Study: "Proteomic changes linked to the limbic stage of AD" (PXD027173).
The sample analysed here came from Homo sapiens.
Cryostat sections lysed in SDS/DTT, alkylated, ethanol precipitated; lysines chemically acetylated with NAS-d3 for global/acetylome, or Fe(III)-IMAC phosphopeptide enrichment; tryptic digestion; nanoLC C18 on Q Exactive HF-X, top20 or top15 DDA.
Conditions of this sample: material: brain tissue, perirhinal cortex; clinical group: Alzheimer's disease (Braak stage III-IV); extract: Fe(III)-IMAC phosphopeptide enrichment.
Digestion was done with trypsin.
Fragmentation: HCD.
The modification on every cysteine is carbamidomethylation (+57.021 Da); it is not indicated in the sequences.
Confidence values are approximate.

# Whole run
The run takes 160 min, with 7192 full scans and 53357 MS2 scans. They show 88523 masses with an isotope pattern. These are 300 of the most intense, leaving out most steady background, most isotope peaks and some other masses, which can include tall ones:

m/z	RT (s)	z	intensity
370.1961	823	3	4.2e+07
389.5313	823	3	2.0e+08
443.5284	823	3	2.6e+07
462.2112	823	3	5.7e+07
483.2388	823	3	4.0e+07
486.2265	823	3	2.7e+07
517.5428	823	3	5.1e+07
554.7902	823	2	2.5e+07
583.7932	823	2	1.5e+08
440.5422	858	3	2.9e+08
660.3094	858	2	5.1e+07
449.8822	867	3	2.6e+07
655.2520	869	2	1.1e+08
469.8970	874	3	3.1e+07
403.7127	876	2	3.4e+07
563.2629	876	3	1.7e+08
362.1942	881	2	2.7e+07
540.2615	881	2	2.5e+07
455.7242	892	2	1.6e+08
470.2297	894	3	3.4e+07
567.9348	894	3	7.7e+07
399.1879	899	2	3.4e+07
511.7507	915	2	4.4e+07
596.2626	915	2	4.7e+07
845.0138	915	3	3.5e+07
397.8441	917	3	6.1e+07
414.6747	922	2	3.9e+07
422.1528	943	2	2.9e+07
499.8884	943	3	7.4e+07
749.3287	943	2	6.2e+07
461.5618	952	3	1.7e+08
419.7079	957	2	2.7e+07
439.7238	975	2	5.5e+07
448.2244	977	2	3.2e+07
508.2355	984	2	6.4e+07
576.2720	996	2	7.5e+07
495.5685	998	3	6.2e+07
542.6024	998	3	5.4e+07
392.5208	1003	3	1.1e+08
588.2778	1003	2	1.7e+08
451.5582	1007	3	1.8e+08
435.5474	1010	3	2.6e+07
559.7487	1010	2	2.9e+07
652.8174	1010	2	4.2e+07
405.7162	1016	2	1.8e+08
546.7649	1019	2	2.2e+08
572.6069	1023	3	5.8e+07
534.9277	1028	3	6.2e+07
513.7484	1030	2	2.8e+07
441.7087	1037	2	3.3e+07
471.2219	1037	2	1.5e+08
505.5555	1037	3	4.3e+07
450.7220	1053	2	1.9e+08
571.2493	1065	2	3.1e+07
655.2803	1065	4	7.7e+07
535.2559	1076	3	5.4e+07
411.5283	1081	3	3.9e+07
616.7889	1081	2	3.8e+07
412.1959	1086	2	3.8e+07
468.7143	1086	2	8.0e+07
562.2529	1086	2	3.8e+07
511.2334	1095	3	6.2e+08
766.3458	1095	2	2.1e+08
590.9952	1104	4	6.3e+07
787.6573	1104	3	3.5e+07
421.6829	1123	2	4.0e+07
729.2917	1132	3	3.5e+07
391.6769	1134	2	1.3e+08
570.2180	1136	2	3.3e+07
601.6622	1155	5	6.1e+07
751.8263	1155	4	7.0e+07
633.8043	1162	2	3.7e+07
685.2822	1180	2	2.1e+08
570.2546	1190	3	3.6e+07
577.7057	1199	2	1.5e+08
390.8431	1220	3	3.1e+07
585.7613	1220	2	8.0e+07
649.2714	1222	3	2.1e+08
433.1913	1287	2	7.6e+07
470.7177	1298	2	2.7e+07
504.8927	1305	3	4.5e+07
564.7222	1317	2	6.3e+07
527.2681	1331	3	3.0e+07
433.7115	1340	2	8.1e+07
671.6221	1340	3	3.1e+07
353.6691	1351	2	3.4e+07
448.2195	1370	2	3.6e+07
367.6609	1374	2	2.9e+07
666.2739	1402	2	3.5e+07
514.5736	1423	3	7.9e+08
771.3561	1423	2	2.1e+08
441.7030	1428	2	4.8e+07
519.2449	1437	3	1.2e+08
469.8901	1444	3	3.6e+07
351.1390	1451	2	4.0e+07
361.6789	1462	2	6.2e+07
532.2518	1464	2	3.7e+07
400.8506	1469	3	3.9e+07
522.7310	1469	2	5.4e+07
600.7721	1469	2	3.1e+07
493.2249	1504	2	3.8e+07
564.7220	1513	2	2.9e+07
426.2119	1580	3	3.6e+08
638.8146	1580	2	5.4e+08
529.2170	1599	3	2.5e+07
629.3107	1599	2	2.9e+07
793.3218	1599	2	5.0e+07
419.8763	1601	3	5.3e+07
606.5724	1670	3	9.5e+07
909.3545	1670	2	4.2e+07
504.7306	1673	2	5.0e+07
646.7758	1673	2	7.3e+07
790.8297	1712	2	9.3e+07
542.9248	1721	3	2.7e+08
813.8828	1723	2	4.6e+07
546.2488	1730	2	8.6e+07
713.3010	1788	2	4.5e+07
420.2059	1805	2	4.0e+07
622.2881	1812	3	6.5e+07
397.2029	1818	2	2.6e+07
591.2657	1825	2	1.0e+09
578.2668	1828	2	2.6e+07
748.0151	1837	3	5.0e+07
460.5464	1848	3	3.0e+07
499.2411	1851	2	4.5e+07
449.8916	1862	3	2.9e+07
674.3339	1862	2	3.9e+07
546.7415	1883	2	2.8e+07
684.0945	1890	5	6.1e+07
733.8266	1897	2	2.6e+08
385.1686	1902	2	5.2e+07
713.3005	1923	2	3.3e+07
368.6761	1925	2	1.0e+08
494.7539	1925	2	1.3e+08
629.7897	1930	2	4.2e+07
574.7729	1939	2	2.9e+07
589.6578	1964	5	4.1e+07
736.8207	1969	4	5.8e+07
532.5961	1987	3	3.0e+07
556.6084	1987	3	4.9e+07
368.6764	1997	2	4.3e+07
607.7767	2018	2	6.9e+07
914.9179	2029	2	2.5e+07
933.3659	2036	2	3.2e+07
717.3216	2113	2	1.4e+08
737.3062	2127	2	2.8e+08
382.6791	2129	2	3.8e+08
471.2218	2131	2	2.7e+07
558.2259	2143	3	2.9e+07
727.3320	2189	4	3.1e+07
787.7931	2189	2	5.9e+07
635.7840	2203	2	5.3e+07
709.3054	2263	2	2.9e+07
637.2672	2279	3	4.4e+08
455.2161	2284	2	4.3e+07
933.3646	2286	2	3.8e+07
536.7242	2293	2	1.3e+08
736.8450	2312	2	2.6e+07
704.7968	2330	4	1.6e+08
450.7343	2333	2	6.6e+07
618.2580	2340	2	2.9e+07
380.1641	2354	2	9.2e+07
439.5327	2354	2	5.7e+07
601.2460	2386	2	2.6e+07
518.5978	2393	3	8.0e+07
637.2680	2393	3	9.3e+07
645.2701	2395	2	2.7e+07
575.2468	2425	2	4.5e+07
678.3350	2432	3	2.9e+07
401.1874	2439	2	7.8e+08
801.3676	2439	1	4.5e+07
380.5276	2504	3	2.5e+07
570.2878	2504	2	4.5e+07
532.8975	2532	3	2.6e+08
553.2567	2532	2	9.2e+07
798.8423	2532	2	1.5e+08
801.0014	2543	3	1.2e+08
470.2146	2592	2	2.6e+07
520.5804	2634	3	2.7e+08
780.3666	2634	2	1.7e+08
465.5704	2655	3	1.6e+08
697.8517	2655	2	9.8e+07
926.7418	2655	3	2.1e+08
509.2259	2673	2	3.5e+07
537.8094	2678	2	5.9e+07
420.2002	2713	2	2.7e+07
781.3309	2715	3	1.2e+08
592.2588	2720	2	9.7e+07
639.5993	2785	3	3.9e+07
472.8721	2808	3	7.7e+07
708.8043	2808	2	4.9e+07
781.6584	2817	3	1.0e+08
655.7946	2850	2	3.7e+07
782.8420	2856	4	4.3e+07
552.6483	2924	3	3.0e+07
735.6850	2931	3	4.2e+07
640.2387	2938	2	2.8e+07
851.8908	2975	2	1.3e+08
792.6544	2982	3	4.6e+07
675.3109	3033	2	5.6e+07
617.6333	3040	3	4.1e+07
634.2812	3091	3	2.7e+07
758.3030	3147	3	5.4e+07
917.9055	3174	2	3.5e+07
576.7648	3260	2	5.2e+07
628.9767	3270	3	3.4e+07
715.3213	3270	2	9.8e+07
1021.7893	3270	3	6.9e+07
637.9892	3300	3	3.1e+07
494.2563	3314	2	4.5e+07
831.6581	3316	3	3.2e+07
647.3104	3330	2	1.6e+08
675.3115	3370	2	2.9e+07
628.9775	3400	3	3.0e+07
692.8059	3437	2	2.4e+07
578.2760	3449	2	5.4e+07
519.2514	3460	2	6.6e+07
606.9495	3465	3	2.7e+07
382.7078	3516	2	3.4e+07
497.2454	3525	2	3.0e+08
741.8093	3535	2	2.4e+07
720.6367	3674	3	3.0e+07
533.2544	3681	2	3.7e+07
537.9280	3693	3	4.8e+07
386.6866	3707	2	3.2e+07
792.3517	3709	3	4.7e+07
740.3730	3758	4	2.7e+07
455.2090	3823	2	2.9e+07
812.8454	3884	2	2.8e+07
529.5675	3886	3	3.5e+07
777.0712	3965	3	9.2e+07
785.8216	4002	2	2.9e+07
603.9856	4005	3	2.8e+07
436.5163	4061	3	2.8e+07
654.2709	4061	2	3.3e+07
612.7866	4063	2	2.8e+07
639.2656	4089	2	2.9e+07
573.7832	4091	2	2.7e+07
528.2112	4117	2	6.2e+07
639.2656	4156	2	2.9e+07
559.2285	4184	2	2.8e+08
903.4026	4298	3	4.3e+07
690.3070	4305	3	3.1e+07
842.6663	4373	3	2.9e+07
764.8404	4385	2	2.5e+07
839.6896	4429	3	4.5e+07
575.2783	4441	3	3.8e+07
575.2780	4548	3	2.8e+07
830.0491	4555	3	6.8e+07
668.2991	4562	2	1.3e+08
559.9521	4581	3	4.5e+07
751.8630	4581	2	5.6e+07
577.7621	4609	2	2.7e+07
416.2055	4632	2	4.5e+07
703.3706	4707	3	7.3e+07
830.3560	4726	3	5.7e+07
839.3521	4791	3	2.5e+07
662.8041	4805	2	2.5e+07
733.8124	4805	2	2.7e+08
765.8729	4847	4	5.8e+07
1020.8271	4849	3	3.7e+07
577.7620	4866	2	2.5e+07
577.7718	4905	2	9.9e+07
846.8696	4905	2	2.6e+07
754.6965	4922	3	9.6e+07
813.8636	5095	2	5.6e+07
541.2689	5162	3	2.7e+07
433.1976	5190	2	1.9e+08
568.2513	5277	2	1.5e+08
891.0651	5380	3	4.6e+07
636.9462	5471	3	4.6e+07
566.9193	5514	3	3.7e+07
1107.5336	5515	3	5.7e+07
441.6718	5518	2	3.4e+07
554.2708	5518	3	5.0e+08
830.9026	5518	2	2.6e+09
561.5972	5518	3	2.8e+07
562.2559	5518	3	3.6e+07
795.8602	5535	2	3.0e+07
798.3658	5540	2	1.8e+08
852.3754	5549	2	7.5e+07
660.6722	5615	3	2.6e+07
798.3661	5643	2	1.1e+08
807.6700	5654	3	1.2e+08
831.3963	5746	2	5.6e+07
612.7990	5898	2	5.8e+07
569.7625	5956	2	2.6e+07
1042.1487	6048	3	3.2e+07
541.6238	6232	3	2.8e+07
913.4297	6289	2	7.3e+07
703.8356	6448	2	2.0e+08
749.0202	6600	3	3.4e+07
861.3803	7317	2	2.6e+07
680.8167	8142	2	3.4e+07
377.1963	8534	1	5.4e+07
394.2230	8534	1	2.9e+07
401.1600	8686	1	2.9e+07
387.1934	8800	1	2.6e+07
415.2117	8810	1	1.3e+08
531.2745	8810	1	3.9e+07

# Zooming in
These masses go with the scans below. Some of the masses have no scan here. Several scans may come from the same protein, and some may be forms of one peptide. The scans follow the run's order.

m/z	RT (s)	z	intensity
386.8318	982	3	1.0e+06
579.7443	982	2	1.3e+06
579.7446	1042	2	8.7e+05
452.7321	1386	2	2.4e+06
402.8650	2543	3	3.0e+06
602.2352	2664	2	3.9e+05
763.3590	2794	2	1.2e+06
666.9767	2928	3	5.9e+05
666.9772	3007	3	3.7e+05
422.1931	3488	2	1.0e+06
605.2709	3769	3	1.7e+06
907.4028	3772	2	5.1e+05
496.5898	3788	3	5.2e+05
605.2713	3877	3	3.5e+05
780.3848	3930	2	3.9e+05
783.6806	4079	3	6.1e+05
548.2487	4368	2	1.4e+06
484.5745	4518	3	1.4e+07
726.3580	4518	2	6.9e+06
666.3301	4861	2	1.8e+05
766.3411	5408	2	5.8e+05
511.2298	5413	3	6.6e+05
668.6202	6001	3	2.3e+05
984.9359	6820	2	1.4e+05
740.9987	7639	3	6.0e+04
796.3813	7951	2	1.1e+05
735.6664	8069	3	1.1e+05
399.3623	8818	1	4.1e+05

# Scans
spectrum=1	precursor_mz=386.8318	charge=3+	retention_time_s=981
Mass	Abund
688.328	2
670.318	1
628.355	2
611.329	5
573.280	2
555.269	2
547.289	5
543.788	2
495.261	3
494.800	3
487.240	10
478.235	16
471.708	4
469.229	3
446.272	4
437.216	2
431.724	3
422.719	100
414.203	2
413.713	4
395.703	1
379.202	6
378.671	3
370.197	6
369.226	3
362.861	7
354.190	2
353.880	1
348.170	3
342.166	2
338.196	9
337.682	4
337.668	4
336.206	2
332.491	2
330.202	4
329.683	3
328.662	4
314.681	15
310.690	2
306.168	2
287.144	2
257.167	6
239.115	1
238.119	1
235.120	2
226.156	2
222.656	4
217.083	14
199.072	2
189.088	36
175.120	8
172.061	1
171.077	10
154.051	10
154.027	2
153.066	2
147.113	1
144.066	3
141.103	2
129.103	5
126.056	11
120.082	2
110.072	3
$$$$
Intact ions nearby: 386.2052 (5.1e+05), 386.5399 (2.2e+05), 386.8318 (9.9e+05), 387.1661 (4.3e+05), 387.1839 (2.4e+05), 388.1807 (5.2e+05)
Proposed sequence: SESEDS[Phospho]IRR 99%
Protein: Sodium channel protein type 2 subunit alpha (SCN2A, Q99250) (or a close relative)
Fragment matches: y1 at 175.120 | y3 2+ at 222.656 | y7 2+ at 471.708 | b2 at 217.083 | y4-H3PO4 2+ at 257.167 | y5-H3PO4 at 628.355 | y5-H3PO4 2+ at 314.681 | y6-H3PO4 2+ at 379.202 | y7-H3PO4 2+ at 422.719 | y8-H3PO4 2+ at 487.240 | b2-H2O at 199.072 | a2 at 189.088

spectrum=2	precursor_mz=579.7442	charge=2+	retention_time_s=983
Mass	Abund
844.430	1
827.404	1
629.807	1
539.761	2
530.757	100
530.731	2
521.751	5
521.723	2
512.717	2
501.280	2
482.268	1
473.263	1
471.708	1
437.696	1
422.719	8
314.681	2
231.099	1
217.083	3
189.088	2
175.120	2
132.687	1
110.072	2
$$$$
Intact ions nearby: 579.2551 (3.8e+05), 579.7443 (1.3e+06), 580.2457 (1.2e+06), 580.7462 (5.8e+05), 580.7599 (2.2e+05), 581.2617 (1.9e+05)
The same neutral mass as scan 1, at another charge and at about the same time. Shared peaks include that scan's b2, y1 and y7 2+.
Proposed sequence: SESEDS[Phospho]IRR 80% or SES[Phospho]EDSIRR 5%
Protein: Sodium channel protein type 2 subunit alpha (SCN2A, Q99250) (or a close relative)
Fragment matches for the leading candidate: y1 at 175.120 | y7 2+ at 471.708 | b2 at 217.083 | y5-H3PO4 2+ at 314.681 | y7-H3PO4 at 844.430 | y7-H3PO4 2+ at 422.719 | a2 at 189.088 | p-H3PO4 2+ at 530.757

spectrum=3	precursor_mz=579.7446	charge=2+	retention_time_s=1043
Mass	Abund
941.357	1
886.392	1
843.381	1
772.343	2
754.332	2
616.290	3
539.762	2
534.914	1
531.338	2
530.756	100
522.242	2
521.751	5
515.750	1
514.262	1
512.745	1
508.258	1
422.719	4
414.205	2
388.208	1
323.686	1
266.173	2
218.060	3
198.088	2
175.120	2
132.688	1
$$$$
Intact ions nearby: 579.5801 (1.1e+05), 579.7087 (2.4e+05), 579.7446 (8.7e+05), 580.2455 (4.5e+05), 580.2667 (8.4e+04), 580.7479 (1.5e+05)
Proposed sequence: SES[Phospho]EDSIRR 95%
Protein: Sodium channel protein type 2 subunit alpha (SCN2A, Q99250) (or a close relative)
Fragment matches: y1 at 175.120 | y4 at 531.338 | y4 2+ at 266.173 | y5 2+ at 323.686 | y6 2+ at 388.208 | y7-H3PO4 2+ at 422.719 | b8-H3PO4 at 886.392 | p-H3PO4 2+ at 530.756

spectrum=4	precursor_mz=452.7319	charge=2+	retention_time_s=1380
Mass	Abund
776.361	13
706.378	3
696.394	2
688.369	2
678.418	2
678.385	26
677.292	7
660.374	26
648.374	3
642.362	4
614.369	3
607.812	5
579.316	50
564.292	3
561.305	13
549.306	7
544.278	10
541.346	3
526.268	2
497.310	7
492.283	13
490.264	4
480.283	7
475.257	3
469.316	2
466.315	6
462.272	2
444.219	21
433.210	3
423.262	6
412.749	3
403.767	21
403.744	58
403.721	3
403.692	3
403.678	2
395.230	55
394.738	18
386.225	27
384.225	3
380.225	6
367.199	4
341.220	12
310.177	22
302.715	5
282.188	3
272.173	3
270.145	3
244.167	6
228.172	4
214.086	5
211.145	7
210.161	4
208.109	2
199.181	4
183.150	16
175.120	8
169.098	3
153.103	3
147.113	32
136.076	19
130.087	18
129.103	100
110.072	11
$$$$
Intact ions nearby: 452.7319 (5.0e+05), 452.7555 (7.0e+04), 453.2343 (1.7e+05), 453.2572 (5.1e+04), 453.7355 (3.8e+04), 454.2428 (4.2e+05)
Proposed sequence: KVSS[Phospho]IYK 95% or KVS[Phospho]SIYK 5%
Protein: Sodium channel protein type 2 subunit alpha (SCN2A, Q99250)
Fragment matches for the leading candidate: y1 at 147.113 | y2 at 310.177 | y3 at 423.262 | y5 at 677.292 | y6 at 776.361 | b2 at 228.172 | y1-H2O at 129.103 | y1-NH3 at 130.087 | y4-H3PO4 at 492.283 | y5-H3PO4 at 579.316 | y6-H3PO4 at 678.385 | b2-H2O at 210.161 | b2-NH3 at 211.145 | b4-H3PO4 at 384.225 | b5-H3PO4 at 497.310 | b6-H3PO4 at 660.374 | p-H3PO4 2+ at 403.744 | p-NH3 2+ at 444.219 | Imm-Y at 136.076

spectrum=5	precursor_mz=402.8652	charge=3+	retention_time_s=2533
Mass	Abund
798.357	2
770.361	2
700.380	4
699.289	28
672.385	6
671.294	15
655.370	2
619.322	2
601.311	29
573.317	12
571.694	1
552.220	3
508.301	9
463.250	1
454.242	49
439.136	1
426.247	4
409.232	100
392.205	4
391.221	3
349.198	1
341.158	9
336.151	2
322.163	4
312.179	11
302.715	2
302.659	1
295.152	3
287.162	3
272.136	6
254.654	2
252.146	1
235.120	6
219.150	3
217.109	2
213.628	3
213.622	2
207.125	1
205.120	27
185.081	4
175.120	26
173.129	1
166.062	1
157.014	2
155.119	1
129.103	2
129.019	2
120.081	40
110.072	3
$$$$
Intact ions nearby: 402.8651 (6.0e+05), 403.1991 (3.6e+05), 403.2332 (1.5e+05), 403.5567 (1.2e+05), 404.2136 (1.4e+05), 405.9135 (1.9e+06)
Proposed sequence: RDS[Phospho]LFVPHR 99%
Protein: Sodium channel protein type 2 subunit alpha (SCN2A, Q99250) (or a close relative)
Fragment matches: y1 at 175.120 | y2 at 312.179 | y3 at 409.232 | y3 2+ at 205.120 | y4 at 508.301 | y4 2+ at 254.654 | y5 at 655.370 | b2 at 272.136 | b3 at 439.136 | b4 at 552.220 | b5 at 699.289 | b6 at 798.357 | y2-NH3 at 295.152 | y3-H2O at 391.221 | y3-NH3 at 392.205 | b3-H3PO4 at 341.158 | b4-H3PO4 at 454.242 | b5-H3PO4 at 601.311 | b6-H3PO4 at 700.380 | a5 at 671.294 | a6 at 770.361 | internal PH-CO at 207.125 | internal PH at 235.120 | Imm-H at 110.072 | Imm-F at 120.081

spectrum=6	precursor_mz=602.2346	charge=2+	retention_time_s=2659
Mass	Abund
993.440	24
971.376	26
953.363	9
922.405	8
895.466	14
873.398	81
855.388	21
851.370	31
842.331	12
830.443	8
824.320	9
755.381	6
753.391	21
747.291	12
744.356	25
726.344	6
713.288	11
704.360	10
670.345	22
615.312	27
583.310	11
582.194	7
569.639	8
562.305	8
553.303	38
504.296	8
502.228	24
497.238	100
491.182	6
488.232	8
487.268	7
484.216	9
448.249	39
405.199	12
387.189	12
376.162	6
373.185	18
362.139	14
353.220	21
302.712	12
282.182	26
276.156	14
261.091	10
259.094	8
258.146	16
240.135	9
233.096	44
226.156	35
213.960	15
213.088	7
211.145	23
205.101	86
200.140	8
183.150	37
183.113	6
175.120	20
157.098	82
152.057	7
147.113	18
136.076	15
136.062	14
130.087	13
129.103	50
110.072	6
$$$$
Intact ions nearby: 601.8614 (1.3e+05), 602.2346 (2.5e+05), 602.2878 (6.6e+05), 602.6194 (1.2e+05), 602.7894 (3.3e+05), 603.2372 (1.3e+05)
Proposed sequence: TMEELEES[Phospho]R 99%
Protein: Sodium channel protein type 2 subunit alpha (SCN2A, Q99250) (or a close relative)
Fragment matches: y1 at 175.120 | y5 at 713.288 | y6 at 842.331 | y7 at 971.376 | b2 at 233.096 | b3 at 362.139 | b4 at 491.182 | y3-H3PO4 at 373.185 | y4-H3PO4 at 502.228 | y4-H2O at 582.194 | y5-H3PO4 at 615.312 | y6-H3PO4 at 744.356 | y6-H2O at 824.320 | y7-H3PO4 at 873.398 | y7-H2O at 953.363 | a2 at 205.101

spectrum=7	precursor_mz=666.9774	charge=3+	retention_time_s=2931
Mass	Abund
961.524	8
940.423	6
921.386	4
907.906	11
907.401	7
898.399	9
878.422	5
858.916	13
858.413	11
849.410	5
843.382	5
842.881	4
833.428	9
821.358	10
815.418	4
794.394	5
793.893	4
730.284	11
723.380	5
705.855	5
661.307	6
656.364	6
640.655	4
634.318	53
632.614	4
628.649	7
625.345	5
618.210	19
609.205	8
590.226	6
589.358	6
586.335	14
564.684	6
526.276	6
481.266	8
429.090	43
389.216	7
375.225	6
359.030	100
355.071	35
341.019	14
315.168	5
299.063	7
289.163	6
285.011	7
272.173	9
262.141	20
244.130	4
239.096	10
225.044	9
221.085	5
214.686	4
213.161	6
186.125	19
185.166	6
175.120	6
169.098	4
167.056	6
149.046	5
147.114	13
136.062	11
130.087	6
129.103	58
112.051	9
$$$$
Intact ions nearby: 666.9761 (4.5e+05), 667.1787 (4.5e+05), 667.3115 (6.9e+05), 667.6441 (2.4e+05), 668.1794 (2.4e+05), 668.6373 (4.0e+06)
Proposed sequence: GKECDGT[Phospho]PIKEDTLIDK 99%
Protein: Sodium channel protein type 2 subunit alpha (SCN2A, Q99250)
Fragment matches: y1 at 147.114 | y2 at 262.141 | y3 at 375.225 | y5 at 589.358 | y7 at 833.428 | y8 at 961.524 | y8 2+ at 481.266 | y10 2+ at 586.335 | y14 2+ at 842.881 | y15 2+ at 907.401 | b2 at 186.125 | b3 at 315.168 | b5 at 590.226 | y1-H2O at 129.103 | y1-NH3 at 130.087 | y2-H2O at 244.130 | y7-H2O at 815.418 | y12-H3PO4 2+ at 656.364 | y14-H3PO4 2+ at 793.893 | y15-H3PO4 2+ at 858.413 | y15-H2O 2+ at 898.399 | b2-NH3 at 169.098 | b7-H3PO4 at 730.284 | b9-H3PO4 at 940.423 | p-H3PO4 3+ at 634.318 | p-NH3 3+ at 661.307 | y14-H3PO4 2+ 13C at 794.394 | y14 2+ 13C at 843.382 | y15-H3PO4 2+ 13C at 858.916 | y15 2+ 13C at 907.906

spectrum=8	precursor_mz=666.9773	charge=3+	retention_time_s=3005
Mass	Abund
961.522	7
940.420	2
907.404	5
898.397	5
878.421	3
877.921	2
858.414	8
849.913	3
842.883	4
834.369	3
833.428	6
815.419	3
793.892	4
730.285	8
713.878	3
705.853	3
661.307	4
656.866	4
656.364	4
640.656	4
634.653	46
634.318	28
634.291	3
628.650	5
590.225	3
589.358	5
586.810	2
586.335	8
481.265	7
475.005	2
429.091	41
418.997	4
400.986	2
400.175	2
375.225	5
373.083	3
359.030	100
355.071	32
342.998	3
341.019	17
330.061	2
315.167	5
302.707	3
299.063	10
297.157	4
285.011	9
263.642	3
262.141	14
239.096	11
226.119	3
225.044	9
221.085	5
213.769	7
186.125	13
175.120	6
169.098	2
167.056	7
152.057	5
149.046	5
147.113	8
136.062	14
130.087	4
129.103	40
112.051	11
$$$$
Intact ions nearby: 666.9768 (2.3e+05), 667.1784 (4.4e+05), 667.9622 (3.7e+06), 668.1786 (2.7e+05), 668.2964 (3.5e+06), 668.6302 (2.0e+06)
Same precursor as scan 7. Recurring here: that scan's y3, y5, y7, y8, y8 2+, y10 2+, y14 2+ and y15 2+.
Proposed sequence: GKECDGT[Phospho]PIKEDTLIDK 99%
Protein: Sodium channel protein type 2 subunit alpha (SCN2A, Q99250)
Fragment matches: y1 at 147.113 | y2 at 262.141 | y3 at 375.225 | y5 at 589.358 | y7 at 833.428 | y8 at 961.522 | y8 2+ at 481.265 | y10 2+ at 586.335 | y14 2+ at 842.883 | y15 2+ at 907.404 | b2 at 186.125 | b3 at 315.167 | b5 at 590.225 | y1-H2O at 129.103 | y1-NH3 at 130.087 | y7-H2O at 815.419 | y12-H3PO4 2+ at 656.364 | y13-H3PO4 2+ at 713.878 | y14-H3PO4 2+ at 793.892 | y14-NH3 2+ at 834.369 | y15-H3PO4 2+ at 858.414 | y15-H2O 2+ at 898.397 | b2-NH3 at 169.098 | b3-H2O at 297.157 | b7-H3PO4 at 730.285 | b9-H3PO4 at 940.420 | b16-H3PO4 2+ at 877.921 | p-H3PO4 3+ at 634.318 | p-NH3 3+ at 661.307 | p-H3PO4 3+ 13C at 634.653 | y12-H3PO4 2+ 13C at 656.866 | b16-H3PO4 2+ 13C at 878.421

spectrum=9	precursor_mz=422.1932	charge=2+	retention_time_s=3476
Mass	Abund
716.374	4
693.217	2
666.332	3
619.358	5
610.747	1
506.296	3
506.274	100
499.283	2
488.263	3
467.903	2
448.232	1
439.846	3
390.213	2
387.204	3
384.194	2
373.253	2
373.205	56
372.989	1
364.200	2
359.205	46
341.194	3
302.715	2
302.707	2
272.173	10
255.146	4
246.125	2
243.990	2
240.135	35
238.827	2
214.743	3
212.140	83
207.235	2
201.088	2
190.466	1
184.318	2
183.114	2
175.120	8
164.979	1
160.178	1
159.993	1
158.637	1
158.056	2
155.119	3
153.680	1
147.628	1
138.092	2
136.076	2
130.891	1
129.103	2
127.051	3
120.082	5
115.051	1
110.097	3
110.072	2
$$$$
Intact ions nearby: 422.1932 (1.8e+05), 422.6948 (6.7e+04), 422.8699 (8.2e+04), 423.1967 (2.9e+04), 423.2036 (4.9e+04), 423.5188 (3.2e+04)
Proposed sequence: GS[Phospho]LFSPR 99%
Protein: Sodium channel protein type 2 subunit alpha (SCN2A, Q99250) (or a close relative)
Fragment matches: y1 at 175.120 | y2 at 272.173 | y3 at 359.205 | y4 at 506.274 | y5 at 619.358 | y2-NH3 at 255.146 | y3-H2O at 341.194 | y4-H2O at 488.263 | b2-H3PO4 at 127.051 | b3-H3PO4 at 240.135 | b4-H3PO4 at 387.204 | p-H3PO4 2+ at 373.205 | Imm-F at 120.082

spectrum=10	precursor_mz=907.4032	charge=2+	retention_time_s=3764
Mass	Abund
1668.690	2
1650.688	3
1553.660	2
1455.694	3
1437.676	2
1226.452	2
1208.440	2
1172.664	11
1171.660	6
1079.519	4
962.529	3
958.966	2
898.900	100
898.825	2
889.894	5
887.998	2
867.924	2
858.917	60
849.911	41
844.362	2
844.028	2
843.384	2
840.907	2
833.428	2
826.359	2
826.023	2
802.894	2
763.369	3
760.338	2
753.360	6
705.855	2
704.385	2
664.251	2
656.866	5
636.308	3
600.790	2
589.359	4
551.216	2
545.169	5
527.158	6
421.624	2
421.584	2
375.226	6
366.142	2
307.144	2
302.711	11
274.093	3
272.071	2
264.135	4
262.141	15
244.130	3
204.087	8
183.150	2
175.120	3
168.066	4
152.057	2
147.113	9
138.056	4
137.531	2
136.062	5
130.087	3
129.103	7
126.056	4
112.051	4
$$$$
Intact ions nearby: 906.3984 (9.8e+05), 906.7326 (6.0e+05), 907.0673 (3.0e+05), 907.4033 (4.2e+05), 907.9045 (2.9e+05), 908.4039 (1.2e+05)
Relative to scan 8, the neutral mass is about 185.12 Da lighter. Recurring here: that scan's y1, y2, y3, y5 and y7.
Proposed sequence: ECDGT[Phospho]PIKEDTLIDK 99%
Protein: Sodium channel protein type 2 subunit alpha (SCN2A, Q99250)
Fragment matches: y1 at 147.113 | y2 at 262.141 | y3 at 375.226 | y5 at 589.359 | y6 at 704.385 | y7 at 833.428 | y10 at 1171.660 | y1-H2O at 129.103 | y1-NH3 at 130.087 | y2-H2O at 244.130 | b2-H2O at 272.071 | b5-H3PO4 at 545.169

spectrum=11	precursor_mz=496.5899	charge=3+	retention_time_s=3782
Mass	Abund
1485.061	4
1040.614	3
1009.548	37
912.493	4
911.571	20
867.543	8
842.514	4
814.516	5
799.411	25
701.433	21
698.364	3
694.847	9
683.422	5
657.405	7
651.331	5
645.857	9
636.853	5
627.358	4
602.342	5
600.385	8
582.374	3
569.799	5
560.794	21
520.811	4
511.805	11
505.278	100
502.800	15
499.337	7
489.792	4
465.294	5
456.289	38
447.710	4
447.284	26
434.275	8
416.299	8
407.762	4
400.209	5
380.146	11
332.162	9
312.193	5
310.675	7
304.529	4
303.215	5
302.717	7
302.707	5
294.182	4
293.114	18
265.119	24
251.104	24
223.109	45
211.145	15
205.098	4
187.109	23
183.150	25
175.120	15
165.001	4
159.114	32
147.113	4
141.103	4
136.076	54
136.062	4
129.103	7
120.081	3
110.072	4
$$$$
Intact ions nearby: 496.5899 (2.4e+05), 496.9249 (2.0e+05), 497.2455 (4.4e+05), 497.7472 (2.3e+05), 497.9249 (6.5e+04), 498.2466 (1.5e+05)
Proposed sequence: VSYEPITTT[Phospho]LKR 85% or VSYEPITT[Phospho]TLKR 10%
Protein: Sodium channel protein type 2 subunit alpha (SCN2A, Q99250) (or a close relative)
Fragment matches for the leading candidate: y1 at 175.120 | y2 at 303.215 | y3 at 416.299 | y5 at 698.364 | y6 at 799.411 | y6 2+ at 400.209 | y7 at 912.493 | y8 at 1009.548 | y8 2+ at 505.278 | y9 2+ at 569.799 | y10 2+ at 651.331 | y11 2+ at 694.847 | b2 at 187.109 | y4-H3PO4 at 499.337 | y5-H3PO4 at 600.385 | y6-H3PO4 at 701.433 | y7-H3PO4 at 814.516 | y7-H3PO4 2+ at 407.762 | y8-H3PO4 at 911.571 | y8-H3PO4 2+ at 456.289 | y9-H3PO4 at 1040.614 | y9-H3PO4 2+ at 520.811 | y9-H2O 2+ at 560.794 | y10-H3PO4 2+ at 602.342 | y11-H3PO4 2+ at 645.857 | b3-H2O at 332.162 | a2 at 159.114 | internal PI-CO at 183.150 | internal PI at 211.145 | internal SY-CO at 223.109 | internal SY at 251.104 | internal YE-CO at 265.119 | internal YE at 293.114 | internal PIT-H2O at 294.182 | internal PIT at 312.193 | internal SYE at 380.146 | Imm-Y at 136.076

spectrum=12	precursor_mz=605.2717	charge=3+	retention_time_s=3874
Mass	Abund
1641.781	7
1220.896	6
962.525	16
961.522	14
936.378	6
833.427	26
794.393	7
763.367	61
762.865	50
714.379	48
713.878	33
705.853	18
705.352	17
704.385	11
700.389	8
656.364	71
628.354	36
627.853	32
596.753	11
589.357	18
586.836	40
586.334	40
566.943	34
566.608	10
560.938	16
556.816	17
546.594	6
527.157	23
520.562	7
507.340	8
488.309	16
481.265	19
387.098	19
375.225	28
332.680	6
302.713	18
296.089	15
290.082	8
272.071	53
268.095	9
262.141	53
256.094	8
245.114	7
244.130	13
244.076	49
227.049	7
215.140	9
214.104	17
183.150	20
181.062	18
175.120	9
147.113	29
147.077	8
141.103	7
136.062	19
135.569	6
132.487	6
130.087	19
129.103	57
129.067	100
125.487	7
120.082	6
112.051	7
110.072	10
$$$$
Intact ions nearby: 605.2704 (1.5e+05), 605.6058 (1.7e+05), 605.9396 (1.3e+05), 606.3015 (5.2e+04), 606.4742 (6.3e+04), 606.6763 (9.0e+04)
The same neutral mass as scan 10, at another charge, but 2 min later. The peaks in common include that scan's y1, y2, y3, y5, y6 and y7.
Proposed sequence: ECDGT[Phospho]PIKEDTLIDK 99%
Protein: Sodium channel protein type 2 subunit alpha (SCN2A, Q99250)
Fragment matches: y1 at 147.113 | y2 at 262.141 | y3 at 375.225 | y4 at 488.309 | y5 at 589.357 | y6 at 704.385 | y7 at 833.427 | y8 at 961.522 | y8 2+ at 481.265 | y10 2+ at 586.334 | y12 2+ at 705.352 | y13 2+ at 762.865 | b2 at 290.082 | y1-H2O at 129.103 | y1-NH3 at 130.087 | y2-H2O at 244.130 | y2-NH3 at 245.114 | y11-H3PO4 2+ at 627.853 | y12-H3PO4 2+ at 656.364 | y13-H3PO4 2+ at 713.878 | b2-H2O at 272.071 | b3-H2O at 387.098 | internal TL at 215.140 | y10 2+ 13C at 586.836 | y11-H3PO4 2+ 13C at 628.354 | y12 2+ 13C at 705.853 | y13-H3PO4 2+ 13C at 714.379 | y13 2+ 13C at 763.367 | y8 13C at 962.525

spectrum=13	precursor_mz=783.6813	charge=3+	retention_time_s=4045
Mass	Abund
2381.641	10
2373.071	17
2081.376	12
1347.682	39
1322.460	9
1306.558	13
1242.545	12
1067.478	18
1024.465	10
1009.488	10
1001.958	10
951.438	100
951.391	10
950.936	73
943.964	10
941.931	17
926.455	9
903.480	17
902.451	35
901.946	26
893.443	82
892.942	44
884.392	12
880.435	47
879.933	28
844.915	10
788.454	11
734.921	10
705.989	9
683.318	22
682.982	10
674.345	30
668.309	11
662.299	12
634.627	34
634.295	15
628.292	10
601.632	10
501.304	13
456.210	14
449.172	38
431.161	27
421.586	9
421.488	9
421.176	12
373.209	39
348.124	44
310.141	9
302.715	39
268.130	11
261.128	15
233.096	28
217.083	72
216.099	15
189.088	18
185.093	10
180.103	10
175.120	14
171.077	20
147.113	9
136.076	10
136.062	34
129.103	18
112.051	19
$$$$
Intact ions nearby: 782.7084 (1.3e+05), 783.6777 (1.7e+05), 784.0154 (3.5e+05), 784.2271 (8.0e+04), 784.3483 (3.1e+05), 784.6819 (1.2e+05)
Proposed sequence: TDMTPSTTS[Phospho]PPSYDSVTKPEK 65% or TDMTPST[Phospho]TSPPSYDSVTKPEK 10% or TDMTPS[Phospho]TTSPPSYDSVTKPEK 10%
Protein: Sodium channel protein type 2 subunit alpha (SCN2A, Q99250)
Fragment matches for the leading candidate: y1 at 147.113 | y3 at 373.209 | y4 at 501.304 | y7 at 788.454 | y8 at 903.480 | y12 at 1347.682 | y12 2+ at 674.345 | y17 2+ at 950.936 | b2 at 217.083 | b3 at 348.124 | b4 at 449.172 | y1-H2O at 129.103 | y17-H3PO4 2+ at 901.946 | y17-H2O 2+ at 941.931 | b4-H2O at 431.161 | a2 at 189.088 | a4 at 421.176 | Imm-Y at 136.076 | y17-H3PO4 2+ 13C at 902.451 | y17 2+ 13C at 951.438

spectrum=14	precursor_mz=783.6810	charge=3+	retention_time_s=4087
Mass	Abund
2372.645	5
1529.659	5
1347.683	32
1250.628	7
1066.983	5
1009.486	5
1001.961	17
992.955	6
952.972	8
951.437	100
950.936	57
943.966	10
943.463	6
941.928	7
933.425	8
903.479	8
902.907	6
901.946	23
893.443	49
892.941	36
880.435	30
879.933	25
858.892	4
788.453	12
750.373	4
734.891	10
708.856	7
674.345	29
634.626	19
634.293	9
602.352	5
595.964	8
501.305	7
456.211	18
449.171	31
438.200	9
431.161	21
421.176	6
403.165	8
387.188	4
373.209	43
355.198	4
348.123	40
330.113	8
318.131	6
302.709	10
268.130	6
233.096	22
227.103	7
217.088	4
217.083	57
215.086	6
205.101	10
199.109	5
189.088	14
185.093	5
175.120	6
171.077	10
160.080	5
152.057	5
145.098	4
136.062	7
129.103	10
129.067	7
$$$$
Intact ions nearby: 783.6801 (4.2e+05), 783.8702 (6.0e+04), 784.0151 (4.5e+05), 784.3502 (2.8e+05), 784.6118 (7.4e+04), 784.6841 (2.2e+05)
Proposed sequence: TDMTPSTTS[Phospho]PPSYDSVTKPEK 95%
Protein: Sodium channel protein type 2 subunit alpha (SCN2A, Q99250)
Fragment matches: y3 at 373.209 | y4 at 501.305 | y5 at 602.352 | y7 at 788.453 | y8 at 903.479 | y11 at 1250.628 | y12 at 1347.683 | y12 2+ at 674.345 | y15 2+ at 858.892 | y17 2+ at 950.936 | y19 2+ at 1066.983 | b2 at 217.083 | b3 at 348.123 | b4 at 449.171 | y1-H2O at 129.103 | y3-H2O at 355.198 | y13-H3PO4 2+ at 708.856 | y17-H3PO4 2+ at 901.946 | y17-H2O 2+ at 941.928 | y18-NH3 2+ at 992.955 | b3-H2O at 330.113 | b4-H2O at 431.161 | a2 at 189.088 | a4 at 421.176 | internal PS at 185.093 | internal TP at 199.109 | internal MT-CO at 205.101 | internal MT-H2O at 215.086 | internal PE at 227.103 | internal MT at 233.096 | internal TPST at 387.188 | y17 2+ 13C at 951.437

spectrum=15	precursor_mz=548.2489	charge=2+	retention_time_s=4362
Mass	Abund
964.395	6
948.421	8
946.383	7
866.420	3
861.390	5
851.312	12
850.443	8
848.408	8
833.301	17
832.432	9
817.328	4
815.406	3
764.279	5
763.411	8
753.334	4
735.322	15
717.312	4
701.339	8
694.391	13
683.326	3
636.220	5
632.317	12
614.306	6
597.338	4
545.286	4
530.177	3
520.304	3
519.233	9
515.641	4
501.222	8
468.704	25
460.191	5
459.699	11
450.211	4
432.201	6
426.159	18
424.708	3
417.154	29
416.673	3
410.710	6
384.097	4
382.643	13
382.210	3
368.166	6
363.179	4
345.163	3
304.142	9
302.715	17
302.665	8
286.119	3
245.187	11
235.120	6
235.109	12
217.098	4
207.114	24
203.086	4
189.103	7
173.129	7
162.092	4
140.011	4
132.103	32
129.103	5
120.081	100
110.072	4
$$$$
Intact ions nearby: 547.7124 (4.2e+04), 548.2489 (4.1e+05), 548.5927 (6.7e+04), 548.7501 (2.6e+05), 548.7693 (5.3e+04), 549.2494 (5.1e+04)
Proposed sequence: FSS[Phospho]PHQSLL 99%
Protein: Sodium channel protein type 2 subunit alpha (SCN2A, Q99250)
Fragment matches: y1 at 132.103 | y2 at 245.187 | y5 at 597.338 | y6 at 694.391 | y7 at 861.390 | y8 at 948.421 | b2 at 235.109 | b5 at 636.220 | b6 at 764.279 | b6 2+ at 382.643 | b7 at 851.312 | b7 2+ at 426.159 | b8 at 964.395 | y7-H3PO4 at 763.411 | y7-H3PO4 2+ at 382.210 | y8-H3PO4 at 850.443 | b2-H2O at 217.098 | b3-H2O at 384.097 | b7-H3PO4 at 753.334 | b7-H2O at 833.301 | b7-H2O 2+ at 417.154 | b8-H3PO4 at 866.420 | b8-H2O at 946.383 | a2 at 207.114 | internal PH at 235.120 | internal PHQ at 363.179 | internal PHQS at 450.211 | internal S[Phospho]PHQ at 530.177 | Imm-H at 110.072 | Imm-F at 120.081

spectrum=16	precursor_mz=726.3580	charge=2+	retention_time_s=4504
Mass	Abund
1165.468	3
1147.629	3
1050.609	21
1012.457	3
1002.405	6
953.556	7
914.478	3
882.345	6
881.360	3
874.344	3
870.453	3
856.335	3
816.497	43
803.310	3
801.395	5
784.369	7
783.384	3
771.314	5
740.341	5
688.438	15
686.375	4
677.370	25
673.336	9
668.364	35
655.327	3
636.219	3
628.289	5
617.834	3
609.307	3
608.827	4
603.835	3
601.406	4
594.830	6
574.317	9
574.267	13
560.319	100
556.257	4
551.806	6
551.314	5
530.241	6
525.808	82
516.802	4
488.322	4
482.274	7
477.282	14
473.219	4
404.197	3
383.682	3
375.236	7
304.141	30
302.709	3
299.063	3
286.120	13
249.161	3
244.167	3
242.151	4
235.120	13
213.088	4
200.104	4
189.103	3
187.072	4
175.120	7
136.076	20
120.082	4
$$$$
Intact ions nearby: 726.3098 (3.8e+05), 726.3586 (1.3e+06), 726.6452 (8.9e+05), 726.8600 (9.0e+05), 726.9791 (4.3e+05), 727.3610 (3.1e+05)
Relative to scan 15, the neutral mass is about 356.22 Da heavier. The peaks in common include scan 15's b5. Shifted by that mass: scan 15's y1 to 488.322 (y4 here), y2 to 601.406 (y5 here), y5 to 953.556 (y8 here), y6 to 1050.609 (y9 here).
Proposed sequence: FSS[Phospho]PHQSLLSIR 99%
Protein: Sodium channel protein type 2 subunit alpha (SCN2A, Q99250)
Fragment matches: y1 at 175.120 | y3 at 375.236 | y4 at 488.322 | y5 at 601.406 | y6 at 688.438 | y7 at 816.497 | y8 at 953.556 | y8 2+ at 477.282 | y9 at 1050.609 | y9 2+ at 525.808 | y10 2+ at 609.307 | b5 at 636.219 | y9-H2O 2+ at 516.802 | y10-H3PO4 2+ at 560.319 | y11-H3PO4 2+ at 603.835 | b9-H2O 2+ at 530.241 | p-H3PO4 2+ at 677.370 | internal PH at 235.120 | Imm-F at 120.082

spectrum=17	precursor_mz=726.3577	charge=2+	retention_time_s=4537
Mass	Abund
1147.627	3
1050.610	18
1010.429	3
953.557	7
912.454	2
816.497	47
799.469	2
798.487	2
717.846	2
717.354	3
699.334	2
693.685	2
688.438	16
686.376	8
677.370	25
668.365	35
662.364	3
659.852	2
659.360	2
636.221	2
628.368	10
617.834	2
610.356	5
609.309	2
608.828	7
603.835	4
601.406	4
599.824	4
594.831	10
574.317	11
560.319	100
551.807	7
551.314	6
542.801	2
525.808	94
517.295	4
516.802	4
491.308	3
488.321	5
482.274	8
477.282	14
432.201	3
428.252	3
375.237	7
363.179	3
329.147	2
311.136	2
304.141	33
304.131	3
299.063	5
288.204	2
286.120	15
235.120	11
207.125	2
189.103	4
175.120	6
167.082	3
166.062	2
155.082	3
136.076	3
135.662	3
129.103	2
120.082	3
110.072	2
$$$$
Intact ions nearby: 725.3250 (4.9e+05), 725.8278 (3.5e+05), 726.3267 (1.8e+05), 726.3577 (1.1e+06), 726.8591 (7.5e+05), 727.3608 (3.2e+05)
Same precursor as scan 16. The peaks in common include that scan's y5, y6, y7, y8, y8 2+, y9, y9 2+ and y10 2+.
Proposed sequence: FSS[Phospho]PHQSLLSIR 99%
Protein: Sodium channel protein type 2 subunit alpha (SCN2A, Q99250)
Fragment matches: y1 at 175.120 | y2 at 288.204 | y3 at 375.237 | y4 at 488.321 | y5 at 601.406 | y6 at 688.438 | y7 at 816.497 | y8 at 953.557 | y8 2+ at 477.282 | y9 at 1050.610 | y9 2+ at 525.808 | y10 2+ at 609.309 | b5 at 636.221 | y7-H2O at 798.487 | y7-NH3 at 799.469 | y9-H2O 2+ at 516.802 | y9-NH3 2+ at 517.295 | y10-H3PO4 2+ at 560.319 | y11-H3PO4 2+ at 603.835 | b3-H3PO4 at 304.131 | p-H3PO4 2+ at 677.370 | p-H2O 2+ at 717.354 | p-NH3 2+ at 717.846 | internal PH-CO at 207.125 | internal PH at 235.120 | internal PHQ at 363.179 | Imm-H at 110.072 | Imm-F at 120.082

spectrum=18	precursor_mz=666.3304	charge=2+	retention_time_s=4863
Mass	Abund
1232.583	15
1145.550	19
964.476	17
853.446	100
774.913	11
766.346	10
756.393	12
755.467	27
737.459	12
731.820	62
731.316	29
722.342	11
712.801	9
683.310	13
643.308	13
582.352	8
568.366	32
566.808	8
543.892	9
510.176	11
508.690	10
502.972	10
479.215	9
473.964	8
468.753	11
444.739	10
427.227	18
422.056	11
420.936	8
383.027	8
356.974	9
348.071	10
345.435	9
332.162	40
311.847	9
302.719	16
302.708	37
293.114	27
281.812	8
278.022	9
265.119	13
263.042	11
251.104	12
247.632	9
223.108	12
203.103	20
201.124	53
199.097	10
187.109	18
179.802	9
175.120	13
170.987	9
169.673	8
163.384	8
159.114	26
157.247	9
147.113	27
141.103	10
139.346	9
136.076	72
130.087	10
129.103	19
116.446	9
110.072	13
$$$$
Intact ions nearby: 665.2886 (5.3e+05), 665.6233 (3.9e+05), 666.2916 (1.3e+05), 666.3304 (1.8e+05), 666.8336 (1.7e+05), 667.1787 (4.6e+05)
Proposed sequence: VSYEPITTT[Phospho]LK 35% or VSYEPITT[Phospho]TLK 30% or VSYEPIT[Phospho]TTLK 30%
Protein: Sodium channel protein type 2 subunit alpha (SCN2A, Q99250) (or a close relative)
Fragment matches for the leading candidate: y1 at 147.113 | y5 at 643.308 | y6 at 756.393 | y7 at 853.446 | y7 2+ at 427.227 | y9 at 1145.550 | y10 at 1232.583 | b2 at 187.109 | b4 at 479.215 | y1-H2O at 129.103 | y1-NH3 at 130.087 | y7-H3PO4 at 755.467 | y8-H2O at 964.476 | b3-H2O at 332.162 | a2 at 159.114 | Imm-Y at 136.076

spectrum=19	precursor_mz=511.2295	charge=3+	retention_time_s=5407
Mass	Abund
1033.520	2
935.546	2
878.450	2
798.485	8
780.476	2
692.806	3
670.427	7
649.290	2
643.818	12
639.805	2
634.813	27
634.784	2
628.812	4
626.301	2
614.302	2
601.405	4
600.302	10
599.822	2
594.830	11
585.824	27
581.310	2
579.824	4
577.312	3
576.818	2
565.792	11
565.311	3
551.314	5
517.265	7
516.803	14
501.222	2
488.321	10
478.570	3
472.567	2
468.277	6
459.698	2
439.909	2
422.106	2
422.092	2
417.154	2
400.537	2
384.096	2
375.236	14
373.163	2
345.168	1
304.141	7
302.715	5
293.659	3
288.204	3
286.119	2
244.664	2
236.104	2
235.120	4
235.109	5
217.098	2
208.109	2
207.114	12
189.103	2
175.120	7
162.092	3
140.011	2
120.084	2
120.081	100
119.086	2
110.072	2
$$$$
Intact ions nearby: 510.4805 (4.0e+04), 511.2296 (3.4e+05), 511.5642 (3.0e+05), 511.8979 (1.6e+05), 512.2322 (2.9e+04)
Against scan 16, this peptide measures about 79.97 Da heavier. Shared peaks include scan 16's y1, y3, y4 and y5. Moved by the same mass, divided by the ion's charge: scan 16's y8 to 1033.520, y8 2+ to 517.265, y9 2+ to 565.792, y10 2+ to 649.290.
Proposed sequence: FSS[Phospho]PHQS[Phospho]LLSIR 99%
Protein: Sodium channel protein type 2 subunit alpha (SCN2A, Q99250)
Fragment matches: y1 at 175.120 | y2 at 288.204 | y3 at 375.236 | y4 at 488.321 | y4 2+ at 244.664 | y5 at 601.405 | y8 at 1033.520 | y8 2+ at 517.265 | y9 2+ at 565.792 | y10 2+ at 649.290 | y11 2+ at 692.806 | b2 at 235.109 | y6-H3PO4 at 670.427 | y7-H3PO4 at 798.485 | y7-H2O at 878.450 | y8-H3PO4 at 935.546 | y8-H3PO4 2+ at 468.277 | y9-H3PO4 2+ at 516.803 | y10-H3PO4 2+ at 600.302 | y11-H3PO4 2+ at 643.818 | b2-H2O at 217.098 | b3-H2O at 384.096 | b7-H3PO4 2+ at 417.154 | a2 at 207.114 | p-H3PO4 3+ at 478.570 | internal PH at 235.120 | Imm-H at 110.072 | Imm-F at 120.081

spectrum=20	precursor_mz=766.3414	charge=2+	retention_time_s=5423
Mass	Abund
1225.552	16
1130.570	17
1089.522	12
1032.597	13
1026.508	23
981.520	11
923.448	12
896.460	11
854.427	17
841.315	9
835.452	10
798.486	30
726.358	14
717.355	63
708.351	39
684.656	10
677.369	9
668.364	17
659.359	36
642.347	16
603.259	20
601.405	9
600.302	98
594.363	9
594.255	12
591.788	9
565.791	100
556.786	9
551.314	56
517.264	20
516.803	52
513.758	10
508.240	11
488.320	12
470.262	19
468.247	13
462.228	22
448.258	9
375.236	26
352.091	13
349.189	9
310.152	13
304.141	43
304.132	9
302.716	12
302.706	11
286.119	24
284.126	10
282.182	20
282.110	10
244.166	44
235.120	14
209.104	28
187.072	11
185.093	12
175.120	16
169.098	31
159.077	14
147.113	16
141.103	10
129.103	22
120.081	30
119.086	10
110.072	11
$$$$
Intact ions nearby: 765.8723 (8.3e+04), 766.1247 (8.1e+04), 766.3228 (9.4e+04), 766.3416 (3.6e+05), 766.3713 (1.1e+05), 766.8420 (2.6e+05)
The same neutral mass as scan 19, at another charge and at about the same time. The peaks in common include that scan's y1, y3, y4, y5, y8 2+ and y9 2+.
Proposed sequence: FSS[Phospho]PHQS[Phospho]LLSIR 98%
Protein: Sodium channel protein type 2 subunit alpha (SCN2A, Q99250)
Fragment matches: y1 at 175.120 | y3 at 375.236 | y4 at 488.320 | y5 at 601.405 | y7 at 896.460 | y8 2+ at 517.264 | y9 at 1130.570 | y9 2+ at 565.791 | y7-H3PO4 at 798.486 | y9-H3PO4 at 1032.597 | y9-H3PO4 2+ at 516.803 | y9-H2O 2+ at 556.786 | y10-H3PO4 2+ at 600.302 | b3-H3PO4 at 304.132 | p-H3PO4 2+ at 717.355 | internal SS[Phospho]P at 352.091 | Imm-H at 110.072 | Imm-F at 120.081

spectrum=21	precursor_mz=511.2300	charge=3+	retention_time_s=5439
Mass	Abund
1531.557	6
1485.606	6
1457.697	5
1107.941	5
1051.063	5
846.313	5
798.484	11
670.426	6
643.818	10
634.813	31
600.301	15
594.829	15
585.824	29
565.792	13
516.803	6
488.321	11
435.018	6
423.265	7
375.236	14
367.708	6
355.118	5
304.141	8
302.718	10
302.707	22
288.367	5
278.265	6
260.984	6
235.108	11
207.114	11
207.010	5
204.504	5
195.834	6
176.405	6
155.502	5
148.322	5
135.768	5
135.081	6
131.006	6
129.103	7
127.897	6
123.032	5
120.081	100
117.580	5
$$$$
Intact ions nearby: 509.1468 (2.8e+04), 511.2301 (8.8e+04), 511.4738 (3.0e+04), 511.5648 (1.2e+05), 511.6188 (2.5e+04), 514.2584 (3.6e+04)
The same neutral mass as scan 20, in a different charge state and at about the same time. Recurring here: scan 20's y3, y4 and y9 2+.
Proposed sequence: FSS[Phospho]PHQS[Phospho]LLSIR 99%
Protein: Sodium channel protein type 2 subunit alpha (SCN2A, Q99250)
Fragment matches: y3 at 375.236 | y4 at 488.321 | y9 2+ at 565.792 | b2 at 235.108 | y6-H3PO4 at 670.426 | y7-H3PO4 at 798.484 | y9-H3PO4 2+ at 516.803 | y10-H3PO4 2+ at 600.301 | y11-H3PO4 2+ at 643.818 | a2 at 207.114 | Imm-F at 120.081

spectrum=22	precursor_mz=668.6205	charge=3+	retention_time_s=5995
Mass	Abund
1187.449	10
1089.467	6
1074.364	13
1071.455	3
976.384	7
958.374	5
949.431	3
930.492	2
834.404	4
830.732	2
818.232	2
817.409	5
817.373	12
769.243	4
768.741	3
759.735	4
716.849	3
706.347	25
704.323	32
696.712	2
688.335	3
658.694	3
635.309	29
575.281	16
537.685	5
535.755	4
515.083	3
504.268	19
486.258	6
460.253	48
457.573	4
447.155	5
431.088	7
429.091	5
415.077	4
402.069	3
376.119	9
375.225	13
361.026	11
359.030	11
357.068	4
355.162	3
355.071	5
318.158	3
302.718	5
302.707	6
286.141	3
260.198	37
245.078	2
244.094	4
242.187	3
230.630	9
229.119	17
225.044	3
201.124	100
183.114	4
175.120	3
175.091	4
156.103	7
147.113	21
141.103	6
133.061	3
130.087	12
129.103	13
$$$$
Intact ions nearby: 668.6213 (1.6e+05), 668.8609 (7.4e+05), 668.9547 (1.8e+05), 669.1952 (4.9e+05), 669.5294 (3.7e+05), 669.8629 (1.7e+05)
Proposed sequence: SSSYHVS[Phospho]MDLLEDPTSR 65% or S[Phospho]SSYHVSMDLLEDPTSR 10% or SSS[Phospho]YHVSMDLLEDPTSR 5% or SS[Phospho]SYHVSMDLLEDPTSR 5%
Protein: Sodium channel protein type 2 subunit alpha (SCN2A, Q99250)
Fragment matches for the leading candidate: y1 at 175.120 | y4 at 460.253 | y4 2+ at 230.630 | y5 at 575.281 | y6 at 704.323 | y7 at 817.409 | y8 at 930.492 | b9 at 1074.364 | b9 2+ at 537.685 | b10 at 1187.449 | b3-H2O at 244.094 | b9-H3PO4 at 976.384 | b10-H3PO4 at 1089.467 | internal PTS at 286.141

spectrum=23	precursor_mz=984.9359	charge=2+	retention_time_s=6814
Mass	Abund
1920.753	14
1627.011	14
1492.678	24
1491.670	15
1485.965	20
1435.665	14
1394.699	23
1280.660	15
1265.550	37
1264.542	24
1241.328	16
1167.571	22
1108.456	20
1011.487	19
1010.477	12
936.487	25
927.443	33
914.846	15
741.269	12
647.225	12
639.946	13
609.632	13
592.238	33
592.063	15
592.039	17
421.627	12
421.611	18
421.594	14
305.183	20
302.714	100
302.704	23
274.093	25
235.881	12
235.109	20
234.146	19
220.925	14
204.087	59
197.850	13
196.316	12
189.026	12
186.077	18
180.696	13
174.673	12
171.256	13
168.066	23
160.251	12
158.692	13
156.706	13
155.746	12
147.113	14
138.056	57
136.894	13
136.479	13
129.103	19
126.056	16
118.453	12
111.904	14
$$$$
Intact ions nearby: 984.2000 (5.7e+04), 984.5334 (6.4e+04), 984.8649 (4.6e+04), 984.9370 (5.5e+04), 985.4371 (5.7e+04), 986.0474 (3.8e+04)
Proposed sequence: DFSGAGGIGVFSESS[Phospho]SVASK 30% or DFSGAGGIGVFSES[Phospho]SSVASK 25% or DFSGAGGIGVFSESSS[Phospho]VASK 20% or DFSGAGGIGVFS[Phospho]ESSSVASK 10%
Protein: Sodium channel protein type 2 subunit alpha (SCN2A, Q99250)
Fragment matches for the leading candidate: y1 at 147.113 | y2 at 234.146 | y3 at 305.183 | y10 at 1108.456 | y12 at 1264.542 | y15 at 1491.670 | b7 at 592.238 | y1-H2O at 129.103 | y10-H3PO4 at 1010.477 | a2 at 235.109 | y15 13C at 1492.678

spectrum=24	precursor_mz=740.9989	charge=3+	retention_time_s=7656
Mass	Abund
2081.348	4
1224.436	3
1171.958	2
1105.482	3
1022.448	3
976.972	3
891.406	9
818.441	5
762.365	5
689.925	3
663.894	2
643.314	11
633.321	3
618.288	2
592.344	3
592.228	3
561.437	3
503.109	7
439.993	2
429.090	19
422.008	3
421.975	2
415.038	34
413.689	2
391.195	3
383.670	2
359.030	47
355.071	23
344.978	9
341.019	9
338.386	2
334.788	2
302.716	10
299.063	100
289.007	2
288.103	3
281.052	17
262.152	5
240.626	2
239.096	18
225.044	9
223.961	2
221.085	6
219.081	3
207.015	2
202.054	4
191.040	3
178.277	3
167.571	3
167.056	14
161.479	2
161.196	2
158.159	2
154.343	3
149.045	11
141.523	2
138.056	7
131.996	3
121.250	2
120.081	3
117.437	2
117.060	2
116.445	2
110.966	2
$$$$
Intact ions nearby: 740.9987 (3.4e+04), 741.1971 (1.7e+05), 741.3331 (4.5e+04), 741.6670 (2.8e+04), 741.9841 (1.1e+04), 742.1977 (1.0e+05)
Proposed sequence: AM[Oxidation]SIASILTNT[Phospho]MEELEESR 50% or AM[Oxidation]SIAS[Phospho]ILTNTMEELEESR 15% or AM[Oxidation]SIASILT[Phospho]NTMEELEESR 10% or AM[Oxidation]S[Phospho]IASILTNTMEELEESR 10%
Protein: Sodium channel protein type 2 subunit alpha (SCN2A, Q99250)
Fragment matches for the leading candidate: y2 at 262.152 | y3 at 391.195 | y5 at 633.321 | y6 at 762.365 | y7 at 891.406 | y8 at 1022.448 | b2 at 219.081 | y9-H3PO4 at 1105.482 | b3-H2O at 288.103

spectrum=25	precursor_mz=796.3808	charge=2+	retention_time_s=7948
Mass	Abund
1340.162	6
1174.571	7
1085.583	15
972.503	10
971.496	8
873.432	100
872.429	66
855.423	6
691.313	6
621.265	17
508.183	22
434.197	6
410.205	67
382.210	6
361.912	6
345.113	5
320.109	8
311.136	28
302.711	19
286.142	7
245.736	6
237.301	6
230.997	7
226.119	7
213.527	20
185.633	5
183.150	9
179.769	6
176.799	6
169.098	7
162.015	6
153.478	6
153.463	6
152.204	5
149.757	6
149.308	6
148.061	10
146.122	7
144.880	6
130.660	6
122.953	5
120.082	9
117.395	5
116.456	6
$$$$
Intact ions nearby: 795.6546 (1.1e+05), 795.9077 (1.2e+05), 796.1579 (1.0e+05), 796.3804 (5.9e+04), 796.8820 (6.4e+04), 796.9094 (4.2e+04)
Proposed sequence: [Acetyl]-AQS[Phospho]VLVPPGPDSFR 90%
Protein: Sodium channel protein type 2 subunit alpha (SCN2A, Q99250)
Fragment matches: y8 at 872.429 | y9 at 971.496 | b4 at 508.183 | b5 at 621.265 | b3-H3PO4 at 311.136 | b4-H3PO4 at 410.205 | b11-H3PO4 at 1085.583 | Imm-F at 120.082 | y9 13C at 972.503

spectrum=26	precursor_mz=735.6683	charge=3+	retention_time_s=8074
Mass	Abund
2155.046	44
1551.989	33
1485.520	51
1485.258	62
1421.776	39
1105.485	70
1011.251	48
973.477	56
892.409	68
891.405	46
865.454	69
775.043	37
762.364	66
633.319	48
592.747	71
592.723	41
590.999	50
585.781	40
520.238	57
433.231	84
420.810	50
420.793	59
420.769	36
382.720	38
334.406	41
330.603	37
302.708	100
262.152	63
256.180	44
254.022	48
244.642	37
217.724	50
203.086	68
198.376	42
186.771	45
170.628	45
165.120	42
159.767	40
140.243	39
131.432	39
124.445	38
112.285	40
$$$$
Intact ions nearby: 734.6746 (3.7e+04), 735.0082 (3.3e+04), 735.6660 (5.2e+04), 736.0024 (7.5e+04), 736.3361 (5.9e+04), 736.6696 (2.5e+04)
Proposed sequence: AMSIASILTNT[Phospho]MEELEESR 60% or AMSIAS[Phospho]ILTNTMEELEESR 15% or AMS[Phospho]IASILTNTMEELEESR 10% or AMSIASILT[Phospho]NTMEELEESR 5%
Protein: Sodium channel protein type 2 subunit alpha (SCN2A, Q99250)
Fragment matches for the leading candidate: y2 at 262.152 | y4 at 520.238 | y5 at 633.319 | y6 at 762.364 | y7 at 891.405 | b2 at 203.086 | y9-H3PO4 at 1105.485

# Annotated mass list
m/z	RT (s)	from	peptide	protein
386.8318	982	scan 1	SESEDS[Phospho]IRR	SCN2A (or a close relative)
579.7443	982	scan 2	SESEDS[Phospho]IRR (site uncertain)	SCN2A (or a close relative)
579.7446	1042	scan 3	SES[Phospho]EDSIRR	SCN2A (or a close relative)
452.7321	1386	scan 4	KVSS[Phospho]IYK (site uncertain)	SCN2A
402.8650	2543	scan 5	RDS[Phospho]LFVPHR	SCN2A (or a close relative)
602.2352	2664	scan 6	TMEELEES[Phospho]R	SCN2A (or a close relative)
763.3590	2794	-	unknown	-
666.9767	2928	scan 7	GKECDGT[Phospho]PIKEDTLIDK	SCN2A
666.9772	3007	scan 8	GKECDGT[Phospho]PIKEDTLIDK	SCN2A
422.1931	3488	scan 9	GS[Phospho]LFSPR	SCN2A (or a close relative)
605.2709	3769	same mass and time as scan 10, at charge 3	ECDGT[Phospho]PIKEDTLIDK	SCN2A
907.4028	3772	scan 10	ECDGT[Phospho]PIKEDTLIDK	SCN2A
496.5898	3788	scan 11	VSYEPITTT[Phospho]LKR (site uncertain)	SCN2A (or a close relative)
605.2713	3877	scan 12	ECDGT[Phospho]PIKEDTLIDK	SCN2A
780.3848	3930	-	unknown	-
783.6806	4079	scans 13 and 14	TDMTPSTTS[Phospho]PPSYDSVTKPEK	SCN2A
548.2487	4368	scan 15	FSS[Phospho]PHQSLL	SCN2A
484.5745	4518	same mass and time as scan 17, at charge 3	FSS[Phospho]PHQSLLSIR	SCN2A
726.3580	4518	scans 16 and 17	FSS[Phospho]PHQSLLSIR	SCN2A
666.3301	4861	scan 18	VSYEPITTT[Phospho]LK (site uncertain)	SCN2A (or a close relative)
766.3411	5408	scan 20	FSS[Phospho]PHQS[Phospho]LLSIR	SCN2A
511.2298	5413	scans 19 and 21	FSS[Phospho]PHQS[Phospho]LLSIR	SCN2A
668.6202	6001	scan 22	SSSYHVS[Phospho]MDLLEDPTSR (site uncertain)	SCN2A
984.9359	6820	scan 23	DFSGAGGIGVFSESS[Phospho]SVASK (site uncertain)	SCN2A
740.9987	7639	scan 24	AM[Oxidation]SIASILTNT[Phospho]MEELEESR (site uncertain)	SCN2A
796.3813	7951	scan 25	[Acetyl]-AQS[Phospho]VLVPPGPDSFR	SCN2A
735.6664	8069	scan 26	AMSIASILTNT[Phospho]MEELEESR (site uncertain)	SCN2A
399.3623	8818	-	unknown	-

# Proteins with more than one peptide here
- Scans 1, 2, 3, 4, 5, 6, 7, 8, 9, 10, 11, 12, 13, 14, 15, 16, 17, 18, 19, 20, 21, 22, 23, 24, 25 and 26: 16 peptides of Sodium channel protein type 2 subunit alpha (SCN2A, Q99250). These scans cover residues 2-15, 473-492, 526-534, 552-570, 608-616, 685-701, 704-722, 1891-1902, 1927-1933, 1937-1953 and 1963-1983 of its 2005 residues. 6 of the peptides could also come from a close relative.